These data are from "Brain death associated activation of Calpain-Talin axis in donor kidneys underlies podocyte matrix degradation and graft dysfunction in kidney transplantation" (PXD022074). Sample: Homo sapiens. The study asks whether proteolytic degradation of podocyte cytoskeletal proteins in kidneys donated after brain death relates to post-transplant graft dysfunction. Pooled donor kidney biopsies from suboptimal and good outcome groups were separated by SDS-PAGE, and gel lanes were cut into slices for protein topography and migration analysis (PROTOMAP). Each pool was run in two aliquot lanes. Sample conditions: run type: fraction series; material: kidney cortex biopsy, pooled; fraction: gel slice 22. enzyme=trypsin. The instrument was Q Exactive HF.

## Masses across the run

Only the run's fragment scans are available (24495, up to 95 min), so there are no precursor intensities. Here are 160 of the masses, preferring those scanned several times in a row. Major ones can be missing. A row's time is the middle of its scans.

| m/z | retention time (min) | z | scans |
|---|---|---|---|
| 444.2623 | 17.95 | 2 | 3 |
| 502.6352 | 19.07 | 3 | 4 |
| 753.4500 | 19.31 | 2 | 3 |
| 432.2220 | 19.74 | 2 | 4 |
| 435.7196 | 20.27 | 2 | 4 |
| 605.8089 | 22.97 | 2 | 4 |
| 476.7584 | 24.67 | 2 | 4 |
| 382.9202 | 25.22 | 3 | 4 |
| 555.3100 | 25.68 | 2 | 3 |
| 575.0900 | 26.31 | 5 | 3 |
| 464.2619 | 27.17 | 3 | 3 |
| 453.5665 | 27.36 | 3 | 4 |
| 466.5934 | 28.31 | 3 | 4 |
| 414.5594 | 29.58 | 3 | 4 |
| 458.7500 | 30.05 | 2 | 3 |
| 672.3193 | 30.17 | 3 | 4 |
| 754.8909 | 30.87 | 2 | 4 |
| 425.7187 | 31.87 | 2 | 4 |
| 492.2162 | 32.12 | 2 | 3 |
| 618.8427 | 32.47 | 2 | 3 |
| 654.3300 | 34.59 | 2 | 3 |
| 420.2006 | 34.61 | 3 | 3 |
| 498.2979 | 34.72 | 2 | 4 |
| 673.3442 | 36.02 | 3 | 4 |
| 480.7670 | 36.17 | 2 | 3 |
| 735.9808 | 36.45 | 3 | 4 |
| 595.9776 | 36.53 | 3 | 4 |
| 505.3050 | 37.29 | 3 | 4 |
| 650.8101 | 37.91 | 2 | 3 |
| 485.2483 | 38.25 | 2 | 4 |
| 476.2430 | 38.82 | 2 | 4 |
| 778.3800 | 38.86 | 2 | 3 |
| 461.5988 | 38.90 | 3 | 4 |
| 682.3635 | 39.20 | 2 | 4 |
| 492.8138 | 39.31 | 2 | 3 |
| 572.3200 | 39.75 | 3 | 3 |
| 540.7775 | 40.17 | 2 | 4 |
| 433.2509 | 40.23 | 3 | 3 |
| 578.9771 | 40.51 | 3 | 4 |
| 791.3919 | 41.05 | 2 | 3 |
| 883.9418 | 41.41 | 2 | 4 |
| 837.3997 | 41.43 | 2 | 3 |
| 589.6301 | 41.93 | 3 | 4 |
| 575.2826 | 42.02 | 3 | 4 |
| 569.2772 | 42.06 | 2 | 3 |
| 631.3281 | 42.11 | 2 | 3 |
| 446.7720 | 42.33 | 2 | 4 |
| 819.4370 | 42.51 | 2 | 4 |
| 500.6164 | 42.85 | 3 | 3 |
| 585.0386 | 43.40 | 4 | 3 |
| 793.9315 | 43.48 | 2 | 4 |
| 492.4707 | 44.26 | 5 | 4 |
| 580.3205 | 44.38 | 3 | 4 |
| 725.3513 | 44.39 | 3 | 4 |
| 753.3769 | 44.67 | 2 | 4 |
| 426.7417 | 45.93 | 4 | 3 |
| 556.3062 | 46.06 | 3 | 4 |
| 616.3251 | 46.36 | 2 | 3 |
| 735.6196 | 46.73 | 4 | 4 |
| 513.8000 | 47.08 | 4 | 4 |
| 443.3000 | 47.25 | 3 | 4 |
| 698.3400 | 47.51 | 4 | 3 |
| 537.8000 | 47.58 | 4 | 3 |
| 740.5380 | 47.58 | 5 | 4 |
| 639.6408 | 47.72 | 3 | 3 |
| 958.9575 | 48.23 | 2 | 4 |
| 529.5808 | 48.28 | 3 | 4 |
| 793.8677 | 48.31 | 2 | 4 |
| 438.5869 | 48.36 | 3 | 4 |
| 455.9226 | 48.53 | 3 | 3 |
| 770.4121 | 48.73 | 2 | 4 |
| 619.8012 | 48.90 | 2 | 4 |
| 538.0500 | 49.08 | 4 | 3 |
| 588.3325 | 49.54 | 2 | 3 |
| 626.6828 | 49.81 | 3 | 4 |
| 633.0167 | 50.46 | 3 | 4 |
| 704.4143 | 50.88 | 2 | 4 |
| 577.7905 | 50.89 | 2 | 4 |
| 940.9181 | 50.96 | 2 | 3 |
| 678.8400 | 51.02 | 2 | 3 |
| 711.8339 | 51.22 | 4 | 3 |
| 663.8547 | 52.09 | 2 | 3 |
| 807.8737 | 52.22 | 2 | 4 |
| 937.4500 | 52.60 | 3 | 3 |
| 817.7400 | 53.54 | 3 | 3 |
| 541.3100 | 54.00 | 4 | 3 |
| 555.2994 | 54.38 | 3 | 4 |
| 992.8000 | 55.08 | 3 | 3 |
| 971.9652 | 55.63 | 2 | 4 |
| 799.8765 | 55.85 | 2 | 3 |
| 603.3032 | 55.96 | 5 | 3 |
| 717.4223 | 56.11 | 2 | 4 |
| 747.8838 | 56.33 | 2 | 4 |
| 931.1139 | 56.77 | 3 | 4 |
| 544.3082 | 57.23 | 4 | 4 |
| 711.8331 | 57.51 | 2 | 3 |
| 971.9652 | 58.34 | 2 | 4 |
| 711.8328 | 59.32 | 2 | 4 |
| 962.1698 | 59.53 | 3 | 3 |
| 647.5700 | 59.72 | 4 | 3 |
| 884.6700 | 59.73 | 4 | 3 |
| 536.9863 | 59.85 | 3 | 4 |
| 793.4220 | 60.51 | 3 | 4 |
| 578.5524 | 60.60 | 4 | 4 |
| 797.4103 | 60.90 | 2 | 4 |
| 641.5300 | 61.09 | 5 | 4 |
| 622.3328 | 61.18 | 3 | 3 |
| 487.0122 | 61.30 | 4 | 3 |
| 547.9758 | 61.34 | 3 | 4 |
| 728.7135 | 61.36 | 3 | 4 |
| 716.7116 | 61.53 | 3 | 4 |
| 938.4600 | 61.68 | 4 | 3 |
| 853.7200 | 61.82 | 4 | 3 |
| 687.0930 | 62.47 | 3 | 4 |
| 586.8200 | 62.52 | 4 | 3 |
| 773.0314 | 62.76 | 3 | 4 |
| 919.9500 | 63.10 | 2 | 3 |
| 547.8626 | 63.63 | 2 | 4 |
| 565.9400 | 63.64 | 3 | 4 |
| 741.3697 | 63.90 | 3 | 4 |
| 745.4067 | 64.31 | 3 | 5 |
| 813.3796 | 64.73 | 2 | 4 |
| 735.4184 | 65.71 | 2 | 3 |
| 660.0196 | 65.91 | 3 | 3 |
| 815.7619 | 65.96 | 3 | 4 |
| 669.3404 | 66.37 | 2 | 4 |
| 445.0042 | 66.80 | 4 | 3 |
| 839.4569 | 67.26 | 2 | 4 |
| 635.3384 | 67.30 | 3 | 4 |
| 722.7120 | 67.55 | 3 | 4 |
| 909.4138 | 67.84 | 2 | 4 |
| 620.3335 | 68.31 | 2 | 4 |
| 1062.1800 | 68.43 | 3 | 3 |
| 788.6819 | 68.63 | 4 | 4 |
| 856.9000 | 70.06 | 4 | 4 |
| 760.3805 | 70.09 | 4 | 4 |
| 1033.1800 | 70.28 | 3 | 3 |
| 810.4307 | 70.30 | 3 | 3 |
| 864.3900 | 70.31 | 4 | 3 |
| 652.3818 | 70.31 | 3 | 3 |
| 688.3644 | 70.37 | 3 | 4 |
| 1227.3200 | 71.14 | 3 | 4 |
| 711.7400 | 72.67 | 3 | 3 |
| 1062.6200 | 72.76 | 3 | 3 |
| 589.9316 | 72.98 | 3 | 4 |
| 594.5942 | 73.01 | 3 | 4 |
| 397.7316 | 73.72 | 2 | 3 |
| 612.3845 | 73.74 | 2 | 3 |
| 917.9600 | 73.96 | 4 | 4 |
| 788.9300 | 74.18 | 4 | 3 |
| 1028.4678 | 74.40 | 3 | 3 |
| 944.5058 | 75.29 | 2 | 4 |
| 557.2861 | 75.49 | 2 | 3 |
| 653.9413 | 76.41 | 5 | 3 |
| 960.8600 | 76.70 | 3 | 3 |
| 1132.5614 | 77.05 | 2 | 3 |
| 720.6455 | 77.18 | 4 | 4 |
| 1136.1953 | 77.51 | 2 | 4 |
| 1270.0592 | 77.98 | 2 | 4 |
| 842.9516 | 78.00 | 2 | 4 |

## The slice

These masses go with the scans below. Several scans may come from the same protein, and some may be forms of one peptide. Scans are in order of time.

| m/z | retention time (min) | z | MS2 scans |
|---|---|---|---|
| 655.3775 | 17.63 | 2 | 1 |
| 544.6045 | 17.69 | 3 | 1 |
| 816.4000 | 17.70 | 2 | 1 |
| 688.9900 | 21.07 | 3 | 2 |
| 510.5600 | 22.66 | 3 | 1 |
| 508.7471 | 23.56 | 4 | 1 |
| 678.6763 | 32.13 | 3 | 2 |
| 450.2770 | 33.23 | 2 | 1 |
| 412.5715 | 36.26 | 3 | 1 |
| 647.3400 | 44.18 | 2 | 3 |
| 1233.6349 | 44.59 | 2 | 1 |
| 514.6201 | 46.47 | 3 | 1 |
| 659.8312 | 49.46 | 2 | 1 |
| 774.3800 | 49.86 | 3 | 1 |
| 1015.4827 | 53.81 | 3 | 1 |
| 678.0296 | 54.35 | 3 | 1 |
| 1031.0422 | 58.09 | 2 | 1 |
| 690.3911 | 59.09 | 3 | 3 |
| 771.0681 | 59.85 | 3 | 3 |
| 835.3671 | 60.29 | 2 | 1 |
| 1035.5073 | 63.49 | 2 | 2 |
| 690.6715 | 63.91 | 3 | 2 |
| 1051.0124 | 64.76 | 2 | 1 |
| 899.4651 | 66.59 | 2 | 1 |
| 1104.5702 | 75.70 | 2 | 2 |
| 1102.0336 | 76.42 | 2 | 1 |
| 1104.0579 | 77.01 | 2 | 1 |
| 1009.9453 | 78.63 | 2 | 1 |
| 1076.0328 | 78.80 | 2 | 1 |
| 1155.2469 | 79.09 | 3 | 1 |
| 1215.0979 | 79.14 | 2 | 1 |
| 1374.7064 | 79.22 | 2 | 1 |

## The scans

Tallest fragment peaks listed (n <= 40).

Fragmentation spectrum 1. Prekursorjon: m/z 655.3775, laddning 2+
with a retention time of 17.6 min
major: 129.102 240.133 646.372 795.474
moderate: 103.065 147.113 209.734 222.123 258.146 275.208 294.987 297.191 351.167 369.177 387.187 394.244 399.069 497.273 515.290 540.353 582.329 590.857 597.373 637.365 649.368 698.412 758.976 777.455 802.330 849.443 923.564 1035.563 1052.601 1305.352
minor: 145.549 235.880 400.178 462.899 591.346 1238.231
Candidate: EKEKPTGPPAKK (99%)
Source protein: Allograft inflammatory factor 1 (AIF1, P55008)
Peaks accounted for:
  147.113 y1
  275.208 y2
  540.353 y5
  597.373 y6
  698.412 y7
  795.474 y8
  923.564 y9
  1052.601 y10
  590.857 y11++
  258.146 b2
  387.187 b3
  515.290 b4
  1035.563 b10
  582.329 b11++
  129.102 y1-H2O
  777.455 y8-H2O
  240.133 b2-H2O
  369.177 b3-H2O
  497.273 b4-H2O
  849.443 b8-H2O
  646.372 p-H2O++
  297.191 internal PAK
  394.244 internal PPAK

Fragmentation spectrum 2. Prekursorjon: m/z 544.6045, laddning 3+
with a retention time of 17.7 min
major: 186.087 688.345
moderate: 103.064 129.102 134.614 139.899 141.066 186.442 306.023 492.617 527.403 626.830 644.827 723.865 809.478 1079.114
Candidate: GGAASGSDSADKKAQGPK (60%)
Source protein: Peptidyl-prolyl cis-trans isomerase NIMA-interacting 4 (PIN4, Q9Y237), if the peptide is right
Peaks accounted for:
  644.827 y13++
  688.345 y14++
  723.865 y15++
  186.087 b3
  129.102 y1-H2O

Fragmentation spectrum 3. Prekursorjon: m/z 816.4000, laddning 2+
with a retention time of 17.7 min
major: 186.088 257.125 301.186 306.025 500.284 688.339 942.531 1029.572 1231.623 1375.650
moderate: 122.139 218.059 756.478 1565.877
Candidate: GGAASGSDSADKKAQGPK (90%)
Source protein: Peptidyl-prolyl cis-trans isomerase NIMA-interacting 4 (PIN4, Q9Y237)
Peaks accounted for:
  301.186 y3
  500.284 y5
  756.478 y7
  942.531 y9
  1029.572 y10
  1231.623 y12
  688.339 y14++
  186.088 b3
  257.125 b4

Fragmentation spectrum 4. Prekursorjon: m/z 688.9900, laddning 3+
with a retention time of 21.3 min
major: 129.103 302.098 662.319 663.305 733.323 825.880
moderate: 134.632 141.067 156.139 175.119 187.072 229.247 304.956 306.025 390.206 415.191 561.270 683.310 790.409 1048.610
Candidate: ADDLGKGGN(deam)EESTKTGNAGSR (85%)
Source protein: Superoxide dismutase [Cu-Zn] (SOD1, P00441)
Peaks accounted for:
  175.119 y1
  390.206 y4
  561.270 y6
  662.319 y7
  790.409 y8
  733.323 y15++
  825.880 y17++
  187.072 b2
  302.098 b3
  415.191 b9++
  683.310 p-NH3+++

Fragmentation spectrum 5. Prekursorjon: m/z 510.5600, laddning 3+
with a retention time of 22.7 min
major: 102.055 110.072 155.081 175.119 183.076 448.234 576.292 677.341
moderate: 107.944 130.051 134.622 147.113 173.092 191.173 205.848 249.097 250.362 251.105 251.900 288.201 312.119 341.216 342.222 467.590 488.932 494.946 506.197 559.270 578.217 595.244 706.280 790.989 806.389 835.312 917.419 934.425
Candidate: EAEEHQETQC(cam)LR (99%)
Source protein: Retinoic acid receptor responder protein 2 (RARRES2, Q99969)
Peaks accounted for:
  175.119 y1
  288.201 y2
  448.234 y3
  576.292 y4
  677.341 y5
  806.389 y6
  934.425 y7
  559.270 y4-NH3
  917.419 y7-NH3
  183.076 b2-H2O
  312.119 b3-H2O
  578.217 b5-H2O
  706.280 b6-H2O
  835.312 b7-H2O
  102.055 a1
  173.092 a2
  110.072 imm. H

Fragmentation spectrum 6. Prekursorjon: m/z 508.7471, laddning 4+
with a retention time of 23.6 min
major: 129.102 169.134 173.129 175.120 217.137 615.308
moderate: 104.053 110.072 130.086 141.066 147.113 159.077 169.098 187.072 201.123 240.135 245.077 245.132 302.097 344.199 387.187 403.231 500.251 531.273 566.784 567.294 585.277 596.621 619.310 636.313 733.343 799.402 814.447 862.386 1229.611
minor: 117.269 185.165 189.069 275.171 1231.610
Candidate: LMGEDEKPAAKENSEGAGAK (99%)
Source protein: Prefoldin subunit 2 (PFDN2, Q9UHV9)
Peaks accounted for:
  147.113 y1
  275.171 y3
  403.231 y5
  619.310 y7
  733.343 y8
  862.386 y9
  531.273 y11++
  566.784 y12++
  1229.611 y13
  615.308 y13++
  596.621 y18+++
  245.132 b2
  129.102 y1-H2O
  130.086 y1-NH3
  201.123 y2-NH3
  217.137 a2
  240.135 internal PAA
  302.097 internal GED
  104.053 imm. M

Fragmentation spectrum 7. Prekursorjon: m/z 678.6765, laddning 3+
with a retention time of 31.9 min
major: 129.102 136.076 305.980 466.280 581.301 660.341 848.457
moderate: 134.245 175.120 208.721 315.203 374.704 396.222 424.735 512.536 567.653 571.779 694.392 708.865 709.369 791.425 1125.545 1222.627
Candidate: VKQDM(ox)PPPGGYGPIDYKR (98%)
Source protein: NADH dehydrogenase [ubiquinone] 1 alpha subcomplex subunit 13 (NDUFA13, Q9P0J0)
Peaks accounted for:
  175.120 y1
  466.280 y3
  581.301 y4
  694.392 y5
  791.425 y6
  396.222 y6++
  848.457 y7
  424.735 y7++
  1222.627 y11
  660.341 y12++
  708.865 y13++
  136.076 imm. Y
  709.369 y13++ 13C

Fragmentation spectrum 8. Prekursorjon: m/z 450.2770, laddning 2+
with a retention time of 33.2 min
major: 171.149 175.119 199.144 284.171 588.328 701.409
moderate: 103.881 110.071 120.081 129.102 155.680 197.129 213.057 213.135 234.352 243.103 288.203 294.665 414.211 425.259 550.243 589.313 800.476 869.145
Candidate: VVIYHLR (99%)
Source protein: Nuclear receptor 2C2-associated protein (NR2C2AP, Q86WQ0)
Peaks accounted for:
  175.119 y1
  288.203 y2
  425.259 y3
  588.328 y4
  294.665 y4++
  701.409 y5
  800.476 y6
  199.144 b2
  171.149 a2
  414.211 internal IYH
  110.071 imm. H

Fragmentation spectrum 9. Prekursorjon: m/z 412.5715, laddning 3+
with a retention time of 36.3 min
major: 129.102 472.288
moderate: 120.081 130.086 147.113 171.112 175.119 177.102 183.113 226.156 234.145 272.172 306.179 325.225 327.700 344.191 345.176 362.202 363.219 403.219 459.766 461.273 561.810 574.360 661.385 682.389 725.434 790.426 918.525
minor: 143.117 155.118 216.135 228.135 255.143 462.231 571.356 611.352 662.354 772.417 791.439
Candidate: LGFKESLVQSK (99%)
Source protein: Protein FAM210B, mitochondrial (FAM210B, Q96KR6)
Peaks accounted for:
  147.113 y1
  234.145 y2
  362.202 y3
  461.273 y4
  574.360 y5
  661.385 y6
  790.426 y7
  918.525 y8
  459.766 y8++
  561.810 y10++
  171.112 b2
  662.354 b6
  129.102 y1-H2O
  130.086 y1-NH3
  216.135 y2-H2O
  344.191 y3-H2O
  345.176 y3-NH3
  772.417 y7-H2O
  143.117 a2
  228.135 internal VQ
  462.231 internal GFKE
  120.081 imm. F

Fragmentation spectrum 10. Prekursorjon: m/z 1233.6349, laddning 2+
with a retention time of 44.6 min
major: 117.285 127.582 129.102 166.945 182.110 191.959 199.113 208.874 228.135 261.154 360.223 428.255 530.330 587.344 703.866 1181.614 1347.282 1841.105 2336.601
Candidate: TVGAVALDC(cam)KGNVAYATSTGGIVNK (90%)
Source protein: Isoaspartyl peptidase/L-asparaginase (ASRGL1, Q7L266)
Peaks accounted for:
  261.154 y2
  360.223 y3
  530.330 y5
  587.344 y6
  1181.614 y12
  428.255 b5
  129.102 y1-H2O
  228.135 internal VGA

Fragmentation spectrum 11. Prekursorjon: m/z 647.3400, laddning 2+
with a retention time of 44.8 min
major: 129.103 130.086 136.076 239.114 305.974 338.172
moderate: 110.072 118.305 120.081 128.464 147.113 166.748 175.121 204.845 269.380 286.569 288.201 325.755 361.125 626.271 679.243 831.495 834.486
Candidate: no reliable match

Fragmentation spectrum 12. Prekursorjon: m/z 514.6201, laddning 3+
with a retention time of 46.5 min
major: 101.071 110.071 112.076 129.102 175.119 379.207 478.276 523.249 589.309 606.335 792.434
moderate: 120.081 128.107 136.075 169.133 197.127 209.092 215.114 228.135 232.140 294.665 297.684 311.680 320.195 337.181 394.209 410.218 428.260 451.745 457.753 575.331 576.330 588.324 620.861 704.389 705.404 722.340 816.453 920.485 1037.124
Candidate: (ac)-PSKGPLQSVQVFGR (99%)
Source protein: Small ribosomal subunit protein uS9 (RPS16, P62249)
Peaks accounted for:
  175.119 y1
  232.140 y2
  379.207 y3
  478.276 y4
  606.335 y5
  705.404 y6
  792.434 y7
  920.485 y8
  311.680 b6++
  215.114 y2-NH3
  589.309 y5-NH3
  451.745 y8-H2O++
  209.092 b2-H2O
  394.209 b4-H2O
  410.218 b8-H2O++
  112.076 a1
  228.135 internal VQ
  101.071 imm. Q
  120.081 imm. F

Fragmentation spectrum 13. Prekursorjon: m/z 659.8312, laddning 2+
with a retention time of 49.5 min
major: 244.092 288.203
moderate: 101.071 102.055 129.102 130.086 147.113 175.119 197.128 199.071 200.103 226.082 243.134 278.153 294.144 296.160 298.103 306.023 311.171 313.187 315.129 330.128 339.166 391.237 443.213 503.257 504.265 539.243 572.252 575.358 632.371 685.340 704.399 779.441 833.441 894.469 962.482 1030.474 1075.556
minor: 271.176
Candidate: ENLEEEAIIMK (99%)
Source protein: NADH dehydrogenase [ubiquinone] 1 alpha subcomplex subunit 13 (NDUFA13, Q9P0J0)
Peaks accounted for:
  147.113 y1
  278.153 y2
  391.237 y3
  575.358 y5
  704.399 y6
  833.441 y7
  962.482 y8
  244.092 b2
  129.102 y1-H2O
  130.086 y1-NH3
  226.082 b2-H2O
  339.166 b3-H2O
  102.055 a1
  330.128 internal EEA
  443.213 internal EEAI

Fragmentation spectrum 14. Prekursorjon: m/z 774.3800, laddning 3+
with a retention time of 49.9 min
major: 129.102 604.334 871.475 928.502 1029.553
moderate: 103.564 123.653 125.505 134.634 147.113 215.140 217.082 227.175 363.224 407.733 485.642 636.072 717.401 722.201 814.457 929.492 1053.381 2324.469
Candidate: TDSEC(cam)KEISEITGGPINETLK (90%)
Source protein: Malonyl-CoA decarboxylase, mitochondrial (MLYCD, O95822)
Peaks accounted for:
  147.113 y1
  604.334 y5
  717.401 y6
  814.457 y7
  407.733 y7++
  871.475 y8
  928.502 y9
  1029.553 y10
  217.082 b2
  129.102 y1-H2O

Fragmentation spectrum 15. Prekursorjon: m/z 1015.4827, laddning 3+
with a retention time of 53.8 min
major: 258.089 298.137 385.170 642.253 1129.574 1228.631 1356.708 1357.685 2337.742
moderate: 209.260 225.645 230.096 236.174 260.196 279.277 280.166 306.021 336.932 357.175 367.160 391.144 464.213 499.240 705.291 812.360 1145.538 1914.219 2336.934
Candidate: (+26)-VGDSPC(cam)LGAGGYADNDIGAVSTTGHGESILK (40%)
Source protein: Isoaspartyl peptidase/L-asparaginase (ASRGL1, Q7L266), if the peptide is right
Peaks accounted for:
  260.196 y2
  1129.574 y11
  1228.631 y12
  1356.708 y14
  1145.538 y24++
  298.137 b3
  385.170 b4
  642.253 b6
  812.360 b8
  367.160 b4-H2O
  464.213 b5-H2O
  357.175 a4
  230.096 internal PC(cam)-CO
  258.089 internal PC(cam)

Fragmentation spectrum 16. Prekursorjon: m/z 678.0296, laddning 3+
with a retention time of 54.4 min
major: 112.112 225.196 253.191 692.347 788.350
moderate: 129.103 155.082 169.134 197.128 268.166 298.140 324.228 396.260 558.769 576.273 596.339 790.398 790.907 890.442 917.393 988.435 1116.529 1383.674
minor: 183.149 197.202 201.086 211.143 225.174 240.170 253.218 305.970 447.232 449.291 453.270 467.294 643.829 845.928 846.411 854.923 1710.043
Candidate: (+26)-LLAEPVPGIKAEPDESNAR (85%)
Source protein: Ubiquitin-conjugating enzyme E2 N (UBE2N, P61088) (or a close relative)
Peaks accounted for:
  447.232 y4
  576.273 y5
  788.350 y7
  917.393 y8
  988.435 y9
  1116.529 y10
  558.769 y10++
  643.829 y12++
  1383.674 y13
  692.347 y13++
  790.398 y15++
  854.923 y16++
  890.442 y17++
  253.191 b2
  324.228 b3
  453.270 b4
  845.928 y16-H2O++
  846.411 y16-NH3++
  112.112 a1
  225.196 a2
  155.082 internal PG
  169.134 internal PV-CO
  197.128 internal PV
  201.086 internal AE
  268.166 internal PGI
  298.140 internal AEP
  396.260 internal PGIK
  467.294 internal PGIKA
  596.339 internal PGIKAE
  790.907 y15++ 13C

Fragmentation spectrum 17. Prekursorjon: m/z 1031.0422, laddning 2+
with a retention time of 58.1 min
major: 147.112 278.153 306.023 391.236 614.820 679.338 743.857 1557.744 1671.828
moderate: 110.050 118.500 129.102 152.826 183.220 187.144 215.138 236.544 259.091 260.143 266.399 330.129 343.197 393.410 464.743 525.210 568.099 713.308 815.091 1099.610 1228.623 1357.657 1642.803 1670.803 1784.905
Relative to scan 13, this peptide measures about 742.42 Da heavier. Recurring here: that scan's y1, y2 and y3.
Candidate: TLQMLRENLEEEAIIMK (99%)
Source protein: NADH dehydrogenase [ubiquinone] 1 alpha subcomplex subunit 13 (NDUFA13, Q9P0J0)
Peaks accounted for:
  147.112 y1
  278.153 y2
  391.236 y3
  215.138 b2
  343.197 b3
  1099.610 b9
  1228.623 b10
  614.820 b10++
  1357.657 b11
  679.338 b11++
  743.857 b12++
  1557.744 b13
  129.102 y1-H2O
  260.143 y2-H2O
  187.144 a2
  259.091 internal EE
  330.129 internal EEA

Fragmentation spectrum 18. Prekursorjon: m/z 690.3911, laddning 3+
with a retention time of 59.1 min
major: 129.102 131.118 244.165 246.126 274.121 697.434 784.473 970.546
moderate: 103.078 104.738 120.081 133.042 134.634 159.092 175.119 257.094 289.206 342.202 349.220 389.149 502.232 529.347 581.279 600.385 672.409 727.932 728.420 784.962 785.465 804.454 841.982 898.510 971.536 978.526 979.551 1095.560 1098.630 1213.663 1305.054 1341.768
Candidate: IC(cam)LDILKDKWSPALQIR (99%)
Source protein: Ubiquitin-conjugating enzyme E2 N (UBE2N, P61088)
Peaks accounted for:
  175.119 y1
  529.347 y4
  600.385 y5
  697.434 y6
  349.220 y6++
  784.473 y7
  970.546 y8
  1098.630 y9
  1213.663 y10
  1341.768 y11
  727.932 y12++
  841.982 y14++
  898.510 y15++
  978.526 y16++
  274.121 b2
  502.232 b4
  971.536 b8
  246.126 a2
  342.202 internal LDI
  389.149 internal C(cam)LD
  133.042 imm. C(cam)
  159.092 imm. W

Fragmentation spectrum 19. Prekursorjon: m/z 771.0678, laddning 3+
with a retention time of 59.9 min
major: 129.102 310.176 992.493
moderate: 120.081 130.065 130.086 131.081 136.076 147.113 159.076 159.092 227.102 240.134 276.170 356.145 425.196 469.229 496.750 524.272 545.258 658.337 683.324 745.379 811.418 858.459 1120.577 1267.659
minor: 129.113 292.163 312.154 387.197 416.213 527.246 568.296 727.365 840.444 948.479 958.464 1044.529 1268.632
Candidate: SAEKEISLWFKPEELVDYK (99%)
Source protein: Nucleoside diphosphate kinase B (NME2, P22392)
Peaks accounted for:
  147.113 y1
  310.176 y2
  425.196 y3
  524.272 y4
  992.493 y8
  496.750 y8++
  1120.577 y9
  1267.659 y10
  727.365 y11++
  948.479 y15++
  159.076 b2
  416.213 b4
  545.258 b5
  658.337 b6
  745.379 b7
  858.459 b8
  1044.529 b9
  129.102 y1-H2O
  130.086 y1-NH3
  292.163 y2-H2O
  527.246 b5-H2O
  840.444 b8-H2O
  131.081 a2
  227.102 internal PE
  276.170 internal FK
  356.145 internal PEE
  469.229 internal PEEL
  568.296 internal PEELV
  683.324 internal PEELVD
  120.081 imm. F
  136.076 imm. Y
  159.092 imm. W

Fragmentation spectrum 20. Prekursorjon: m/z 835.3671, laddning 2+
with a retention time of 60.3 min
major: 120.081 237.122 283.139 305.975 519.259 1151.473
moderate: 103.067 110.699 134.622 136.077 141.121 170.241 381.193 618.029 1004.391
Candidate: AGEDPHSFYFPGQFA (60%)
Source protein: Retinoic acid receptor responder protein 2 (RARRES2, Q99969), if the peptide is right
Peaks accounted for:
  237.122 y2
  519.259 y5
  1004.391 b9
  1151.473 b10
  283.139 internal PGQ
  120.081 imm. F
  136.077 imm. Y

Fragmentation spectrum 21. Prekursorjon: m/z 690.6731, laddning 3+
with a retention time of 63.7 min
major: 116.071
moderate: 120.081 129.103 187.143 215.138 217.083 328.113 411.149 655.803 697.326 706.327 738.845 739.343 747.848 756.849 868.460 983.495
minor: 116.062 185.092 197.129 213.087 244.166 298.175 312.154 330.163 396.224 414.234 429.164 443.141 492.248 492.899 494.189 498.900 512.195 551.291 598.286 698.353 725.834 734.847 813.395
Candidate: DGKLHFGIDPDDTTITDLP (99%)
Source protein: Isoaspartyl peptidase/L-asparaginase (ASRGL1, Q7L266)
Peaks accounted for:
  116.071 y1
  414.234 b4
  551.291 b5
  698.353 b6
  868.460 b8
  983.495 b9
  492.248 b9++
  598.286 b11++
  655.803 b12++
  706.327 b13++
  756.849 b14++
  813.395 b15++
  396.224 b4-H2O
  697.326 b13-H2O++
  747.848 b14-H2O++
  185.092 internal DP-CO
  187.143 internal TI-CO
  197.129 internal TI-H2O
  213.087 internal DP
  215.138 internal TI
  217.083 internal DT
  312.154 internal ITD-H2O
  328.113 internal DPD
  330.163 internal ITD
  429.164 internal PDDT
  443.141 internal DPDD
  120.081 imm. F

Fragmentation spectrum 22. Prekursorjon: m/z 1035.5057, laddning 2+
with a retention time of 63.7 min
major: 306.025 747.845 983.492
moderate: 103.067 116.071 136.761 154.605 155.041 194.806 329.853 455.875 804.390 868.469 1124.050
Same neutral mass as scan 21, at another charge and at about the same time. Shared peaks include that scan's b8, b9 and y1.
Candidate: DGKLHFGIDPDDTTITDLP (60%)
Source protein: Isoaspartyl peptidase/L-asparaginase (ASRGL1, Q7L266), if the peptide is right
Peaks accounted for:
  116.071 y1
  868.469 b8
  983.492 b9
  747.845 b14-H2O++
  804.390 b15-H2O++

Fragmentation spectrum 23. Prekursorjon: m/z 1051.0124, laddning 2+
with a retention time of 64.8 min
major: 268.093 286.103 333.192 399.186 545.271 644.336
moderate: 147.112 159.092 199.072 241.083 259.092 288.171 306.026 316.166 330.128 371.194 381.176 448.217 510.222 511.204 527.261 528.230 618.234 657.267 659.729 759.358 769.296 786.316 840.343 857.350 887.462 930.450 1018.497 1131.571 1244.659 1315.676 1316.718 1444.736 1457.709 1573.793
Candidate: (ac)-ENLEEEAIIMKDVPDWK (90%)
Source protein: NADH dehydrogenase [ubiquinone] 1 alpha subcomplex subunit 13 (NDUFA13, Q9P0J0)
Peaks accounted for:
  147.112 y1
  333.192 y2
  448.217 y3
  545.271 y4
  644.336 y5
  759.358 y6
  887.462 y7
  1018.497 y8
  1131.571 y9
  1244.659 y10
  1444.736 y12
  1573.793 y13
  286.103 b2
  399.186 b3
  528.230 b4
  657.267 b5
  786.316 b6
  857.350 b7
  316.166 y2-NH3
  527.261 y4-H2O
  268.093 b2-H2O
  381.176 b3-H2O
  510.222 b4-H2O
  511.204 b4-NH3
  769.296 b6-NH3
  371.194 a3
  241.083 internal EE-H2O
  259.092 internal EE
  330.128 internal EEA
  159.092 imm. W

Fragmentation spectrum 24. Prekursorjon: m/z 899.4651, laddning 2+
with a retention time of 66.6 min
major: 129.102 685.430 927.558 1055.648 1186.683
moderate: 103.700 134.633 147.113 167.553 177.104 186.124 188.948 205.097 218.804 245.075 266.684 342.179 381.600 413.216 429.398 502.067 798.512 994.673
Candidate: GFDEYMKELGVGIALR (90%)
Source protein: Fatty acid-binding protein 5 (FABP5, Q01469)
Peaks accounted for:
  685.430 y7
  798.512 y8
  927.558 y9
  1055.648 y10
  1186.683 y11
  205.097 b2
  177.104 a2
  245.075 internal DE

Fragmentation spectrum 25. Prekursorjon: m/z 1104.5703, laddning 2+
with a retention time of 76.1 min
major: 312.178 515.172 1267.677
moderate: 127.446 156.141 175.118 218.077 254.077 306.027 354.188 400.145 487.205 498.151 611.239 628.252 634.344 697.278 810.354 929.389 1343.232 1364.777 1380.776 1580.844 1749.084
Candidate: (ac)-NNEDISIIPPLFTVSVDHR (35%)
Source protein: Translocon-associated protein subunit delta (SSR4, P51571), if the peptide is right
Peaks accounted for:
  175.118 y1
  312.178 y2
  1267.677 y11
  634.344 y11++
  1380.776 y12
  400.145 b3
  515.172 b4
  628.252 b5
  254.077 b2-NH3
  498.151 b4-NH3
  611.239 b5-NH3
  697.278 b6-H2O
  810.354 b7-H2O

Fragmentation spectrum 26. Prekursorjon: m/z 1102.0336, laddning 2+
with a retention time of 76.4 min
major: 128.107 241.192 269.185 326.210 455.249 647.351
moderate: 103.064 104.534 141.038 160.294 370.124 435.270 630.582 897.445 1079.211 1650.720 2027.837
Candidate: (ac)-LIGEVSSGSGETFSYPDFLR (40%)
Source protein: Allograft inflammatory factor 1 (AIF1, P55008), if the peptide is right
Peaks accounted for:
  435.270 y3
  647.351 y5
  897.445 y7
  269.185 b2
  326.210 b3
  455.249 b4
  128.107 a1
  241.192 a2

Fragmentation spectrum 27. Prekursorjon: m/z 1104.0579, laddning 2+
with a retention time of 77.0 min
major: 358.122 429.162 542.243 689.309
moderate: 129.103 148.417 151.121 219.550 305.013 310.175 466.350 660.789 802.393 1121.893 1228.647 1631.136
Candidate: (ac)-ADEALFLLLHNEM(ox)VSGVYK (90%)
Source protein: Trafficking protein particle complex subunit 6B (TRAPPC6B, Q86SZ2)
Peaks accounted for:
  310.175 y2
  358.122 b3
  429.162 b4
  542.243 b5
  689.309 b6
  802.393 b7
  129.103 y1-H2O

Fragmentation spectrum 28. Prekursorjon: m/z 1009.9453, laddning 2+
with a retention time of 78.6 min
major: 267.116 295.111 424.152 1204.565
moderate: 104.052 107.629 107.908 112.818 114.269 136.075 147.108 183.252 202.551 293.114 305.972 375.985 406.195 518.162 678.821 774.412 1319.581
Candidate: MYELYDPC(cam)TVMFFFR (90%)
Source protein: Thioredoxin-like protein 4A (TXNL4A, P83876)
Peaks accounted for:
  1204.565 y9
  1319.581 y10
  295.111 b2
  424.152 b3
  267.116 a2
  293.114 internal YE
  406.195 internal YEL
  104.052 imm. M
  136.075 imm. Y

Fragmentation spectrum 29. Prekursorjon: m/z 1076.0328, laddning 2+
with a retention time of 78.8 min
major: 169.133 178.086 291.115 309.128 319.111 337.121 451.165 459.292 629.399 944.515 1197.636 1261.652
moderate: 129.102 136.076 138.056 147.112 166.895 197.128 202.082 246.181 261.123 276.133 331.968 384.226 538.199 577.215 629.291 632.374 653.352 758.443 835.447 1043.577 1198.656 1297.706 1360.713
Candidate: (ac)-YMNSGPVVAM(ox)VWEGLNVVK (85%)
Source protein: Nucleoside diphosphate kinase B (NME2, P22392) (or a close relative)
Peaks accounted for:
  147.112 y1
  246.181 y2
  459.292 y4
  629.399 y6
  758.443 y7
  944.515 y8
  1043.577 y9
  1261.652 y11
  1360.713 y12
  337.121 b2
  451.165 b3
  538.199 b4
  129.102 y1-H2O
  319.111 b2-H2O
  577.215 b5-H2O
  178.086 a1
  309.128 a2
  169.133 internal PV-CO
  197.128 internal PV
  202.082 internal NS
  384.226 internal GLNV
  136.076 imm. Y

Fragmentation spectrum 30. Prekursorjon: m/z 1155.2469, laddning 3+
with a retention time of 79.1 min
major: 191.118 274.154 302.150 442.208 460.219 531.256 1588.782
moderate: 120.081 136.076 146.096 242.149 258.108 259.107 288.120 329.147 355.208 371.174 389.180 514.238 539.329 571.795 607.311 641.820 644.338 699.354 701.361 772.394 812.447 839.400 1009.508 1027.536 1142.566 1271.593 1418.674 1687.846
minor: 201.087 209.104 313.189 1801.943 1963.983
Candidate: (+26)-FQSAAIGALQEASEAYLVGLFEDTNLC(cam)AIHAK (90%)
Source protein: Histone H3.3 (H3-3A, P84243)
Peaks accounted for:
  355.208 y3
  539.329 y5
  699.354 y6
  812.447 y7
  1027.536 y9
  1271.593 y11
  1418.674 y12
  1588.782 y14
  1687.846 y15
  1963.983 y17
  302.150 b2
  389.180 b3
  460.219 b4
  531.256 b5
  644.338 b6
  701.361 b7
  772.394 b8
  1142.566 b11
  1009.508 y9-H2O
  371.174 b3-H2O
  442.208 b4-H2O
  514.238 b5-NH3
  146.096 a1
  274.154 a2
  201.087 internal EA
  209.104 internal HA
  242.149 internal LQ
  258.108 internal QE
  288.120 internal EAS
  313.189 internal ALQ
  329.147 internal QEA
  120.081 imm. F
  136.076 imm. Y

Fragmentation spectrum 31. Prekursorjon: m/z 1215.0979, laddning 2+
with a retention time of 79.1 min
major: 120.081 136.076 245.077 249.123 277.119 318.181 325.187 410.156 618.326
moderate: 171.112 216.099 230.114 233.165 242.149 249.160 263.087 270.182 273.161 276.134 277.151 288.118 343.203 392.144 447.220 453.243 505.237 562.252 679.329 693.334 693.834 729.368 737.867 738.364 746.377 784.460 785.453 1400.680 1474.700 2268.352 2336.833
Candidate: FQSAAIGALQEASEAYLVGLFED (90%)
Source protein: Histone H3.3 (H3-3A, P84243)
Peaks accounted for:
  263.087 y2
  410.156 y3
  679.329 y6
  276.134 b2
  505.237 b5
  618.326 b6
  746.377 b8
  1474.700 b15
  245.077 y2-H2O
  392.144 y3-H2O
  562.252 y5-H2O
  171.112 internal IG
  216.099 internal QS
  230.114 internal SAA
  242.149 internal LQ
  249.123 internal FE-CO
  270.182 internal LVG
  277.119 internal FE
  288.118 internal EAS
  318.181 internal GLF
  447.220 internal GLFE
  120.081 imm. F
  136.076 imm. Y

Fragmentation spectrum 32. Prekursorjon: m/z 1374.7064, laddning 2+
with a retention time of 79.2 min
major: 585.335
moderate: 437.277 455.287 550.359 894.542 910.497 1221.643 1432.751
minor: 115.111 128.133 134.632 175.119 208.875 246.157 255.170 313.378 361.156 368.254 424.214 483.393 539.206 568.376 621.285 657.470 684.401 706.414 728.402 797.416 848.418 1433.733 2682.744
Candidate: (ac)-VLLSIC(cam)SLLC(cam)DPNPDDPLVPEIAR (90%)
Source protein: Ubiquitin-conjugating enzyme E2 D2 (UBE2D2, P62837) (or a close relative)
Peaks accounted for:
  175.119 y1
  246.157 y2
  585.335 y5
  684.401 y6
  894.542 y8
  1221.643 y11
  1432.751 y13
  255.170 b2
  368.254 b3
  455.287 b4
  568.376 b5
  728.402 b6
  437.277 b4-H2O
  550.359 b5-H2O
  797.416 b7-H2O
  910.497 b8-H2O
  361.156 internal SIC(cam)

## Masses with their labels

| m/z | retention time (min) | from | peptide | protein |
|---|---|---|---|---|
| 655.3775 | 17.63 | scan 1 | EKEKPTGPPAKK | AIF1 |
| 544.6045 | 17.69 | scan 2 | GGAASGSDSADKKAQGPK (uncertain) | PIN4, if the peptide is right |
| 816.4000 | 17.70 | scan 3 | GGAASGSDSADKKAQGPK | PIN4 |
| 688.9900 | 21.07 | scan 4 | ADDLGKGGN(deam)EESTKTGNAGSR | SOD1 |
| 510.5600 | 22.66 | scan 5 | EAEEHQETQC(cam)LR | RARRES2 |
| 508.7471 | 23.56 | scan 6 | LMGEDEKPAAKENSEGAGAK | PFDN2 |
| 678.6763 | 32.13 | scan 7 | VKQDM(ox)PPPGGYGPIDYKR | NDUFA13 |
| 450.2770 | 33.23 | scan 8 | VVIYHLR | NR2C2AP |
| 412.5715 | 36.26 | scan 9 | LGFKESLVQSK | FAM210B |
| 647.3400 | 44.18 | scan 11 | unknown | - |
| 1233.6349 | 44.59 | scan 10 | TVGAVALDC(cam)KGNVAYATSTGGIVNK | ASRGL1 |
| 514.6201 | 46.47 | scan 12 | (ac)-PSKGPLQSVQVFGR | RPS16 |
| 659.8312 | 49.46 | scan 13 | ENLEEEAIIMK | NDUFA13 |
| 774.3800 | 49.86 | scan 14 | TDSEC(cam)KEISEITGGPINETLK | MLYCD |
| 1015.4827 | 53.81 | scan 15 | (+26)-VGDSPC(cam)LGAGGYADNDIGAVSTTGHGESILK (only a guess) | ASRGL1, if the peptide is right |
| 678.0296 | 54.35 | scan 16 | (+26)-LLAEPVPGIKAEPDESNAR | UBE2N (or a close relative) |
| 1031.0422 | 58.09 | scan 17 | TLQMLRENLEEEAIIMK | NDUFA13 |
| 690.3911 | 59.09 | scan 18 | IC(cam)LDILKDKWSPALQIR | UBE2N |
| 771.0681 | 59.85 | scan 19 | SAEKEISLWFKPEELVDYK | NME2 |
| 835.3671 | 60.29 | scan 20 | AGEDPHSFYFPGQFA (uncertain) | RARRES2, if the peptide is right |
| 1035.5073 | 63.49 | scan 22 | DGKLHFGIDPDDTTITDLP (uncertain) | ASRGL1, if the peptide is right |
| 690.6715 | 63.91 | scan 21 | DGKLHFGIDPDDTTITDLP | ASRGL1 |
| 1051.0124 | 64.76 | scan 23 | (ac)-ENLEEEAIIMKDVPDWK | NDUFA13 |
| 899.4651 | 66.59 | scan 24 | GFDEYMKELGVGIALR | FABP5 |
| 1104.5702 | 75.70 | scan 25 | (ac)-NNEDISIIPPLFTVSVDHR (only a guess) | SSR4, if the peptide is right |
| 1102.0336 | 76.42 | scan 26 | (ac)-LIGEVSSGSGETFSYPDFLR (only a guess) | AIF1, if the peptide is right |
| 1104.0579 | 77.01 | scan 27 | (ac)-ADEALFLLLHNEM(ox)VSGVYK | TRAPPC6B |
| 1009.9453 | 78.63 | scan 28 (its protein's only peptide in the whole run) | MYELYDPC(cam)TVMFFFR | TXNL4A (rests on one peptide) |
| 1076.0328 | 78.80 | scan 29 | (ac)-YMNSGPVVAM(ox)VWEGLNVVK | NME2 (or a close relative) |
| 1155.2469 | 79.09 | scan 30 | (+26)-FQSAAIGALQEASEAYLVGLFEDTNLC(cam)AIHAK | H3-3A |
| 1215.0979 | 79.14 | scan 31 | FQSAAIGALQEASEAYLVGLFED | H3-3A |
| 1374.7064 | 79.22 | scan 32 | (ac)-VLLSIC(cam)SLLC(cam)DPNPDDPLVPEIAR | UBE2D2 (or a close relative) |

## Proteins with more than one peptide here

- Scans 7, 13, 17 and 23: 4 peptides of NADH dehydrogenase [ubiquinone] 1 alpha subcomplex subunit 13 (NDUFA13, Q9P0J0). These scans cover residues 6-23 and 83-105 of its 144 residues.
- Scans 10 and 21: 2 peptides of Isoaspartyl peptidase/L-asparaginase (ASRGL1, Q7L266). These scans cover residues 168-192 and 290-308 of its 308 residues. Scans 15 and 22 may belong here too.
- Scans 16 and 18: 2 peptides of Ubiquitin-conjugating enzyme E2 N (UBE2N, P61088). These scans cover residues 15-33 and 86-102 of its 152 residues. 1 of the peptides could also come from a close relative.
- Scans 19 and 29: 2 peptides of Nucleoside diphosphate kinase B (NME2, P22392). These scans cover residues 67-85 and 125-143 of its 152 residues. 1 of the peptides could also come from a close relative.
- Scans 30 and 31: 2 peptides of Histone H3.3 (H3-3A, P84243). These scans cover residues 85-116 of its 136 residues.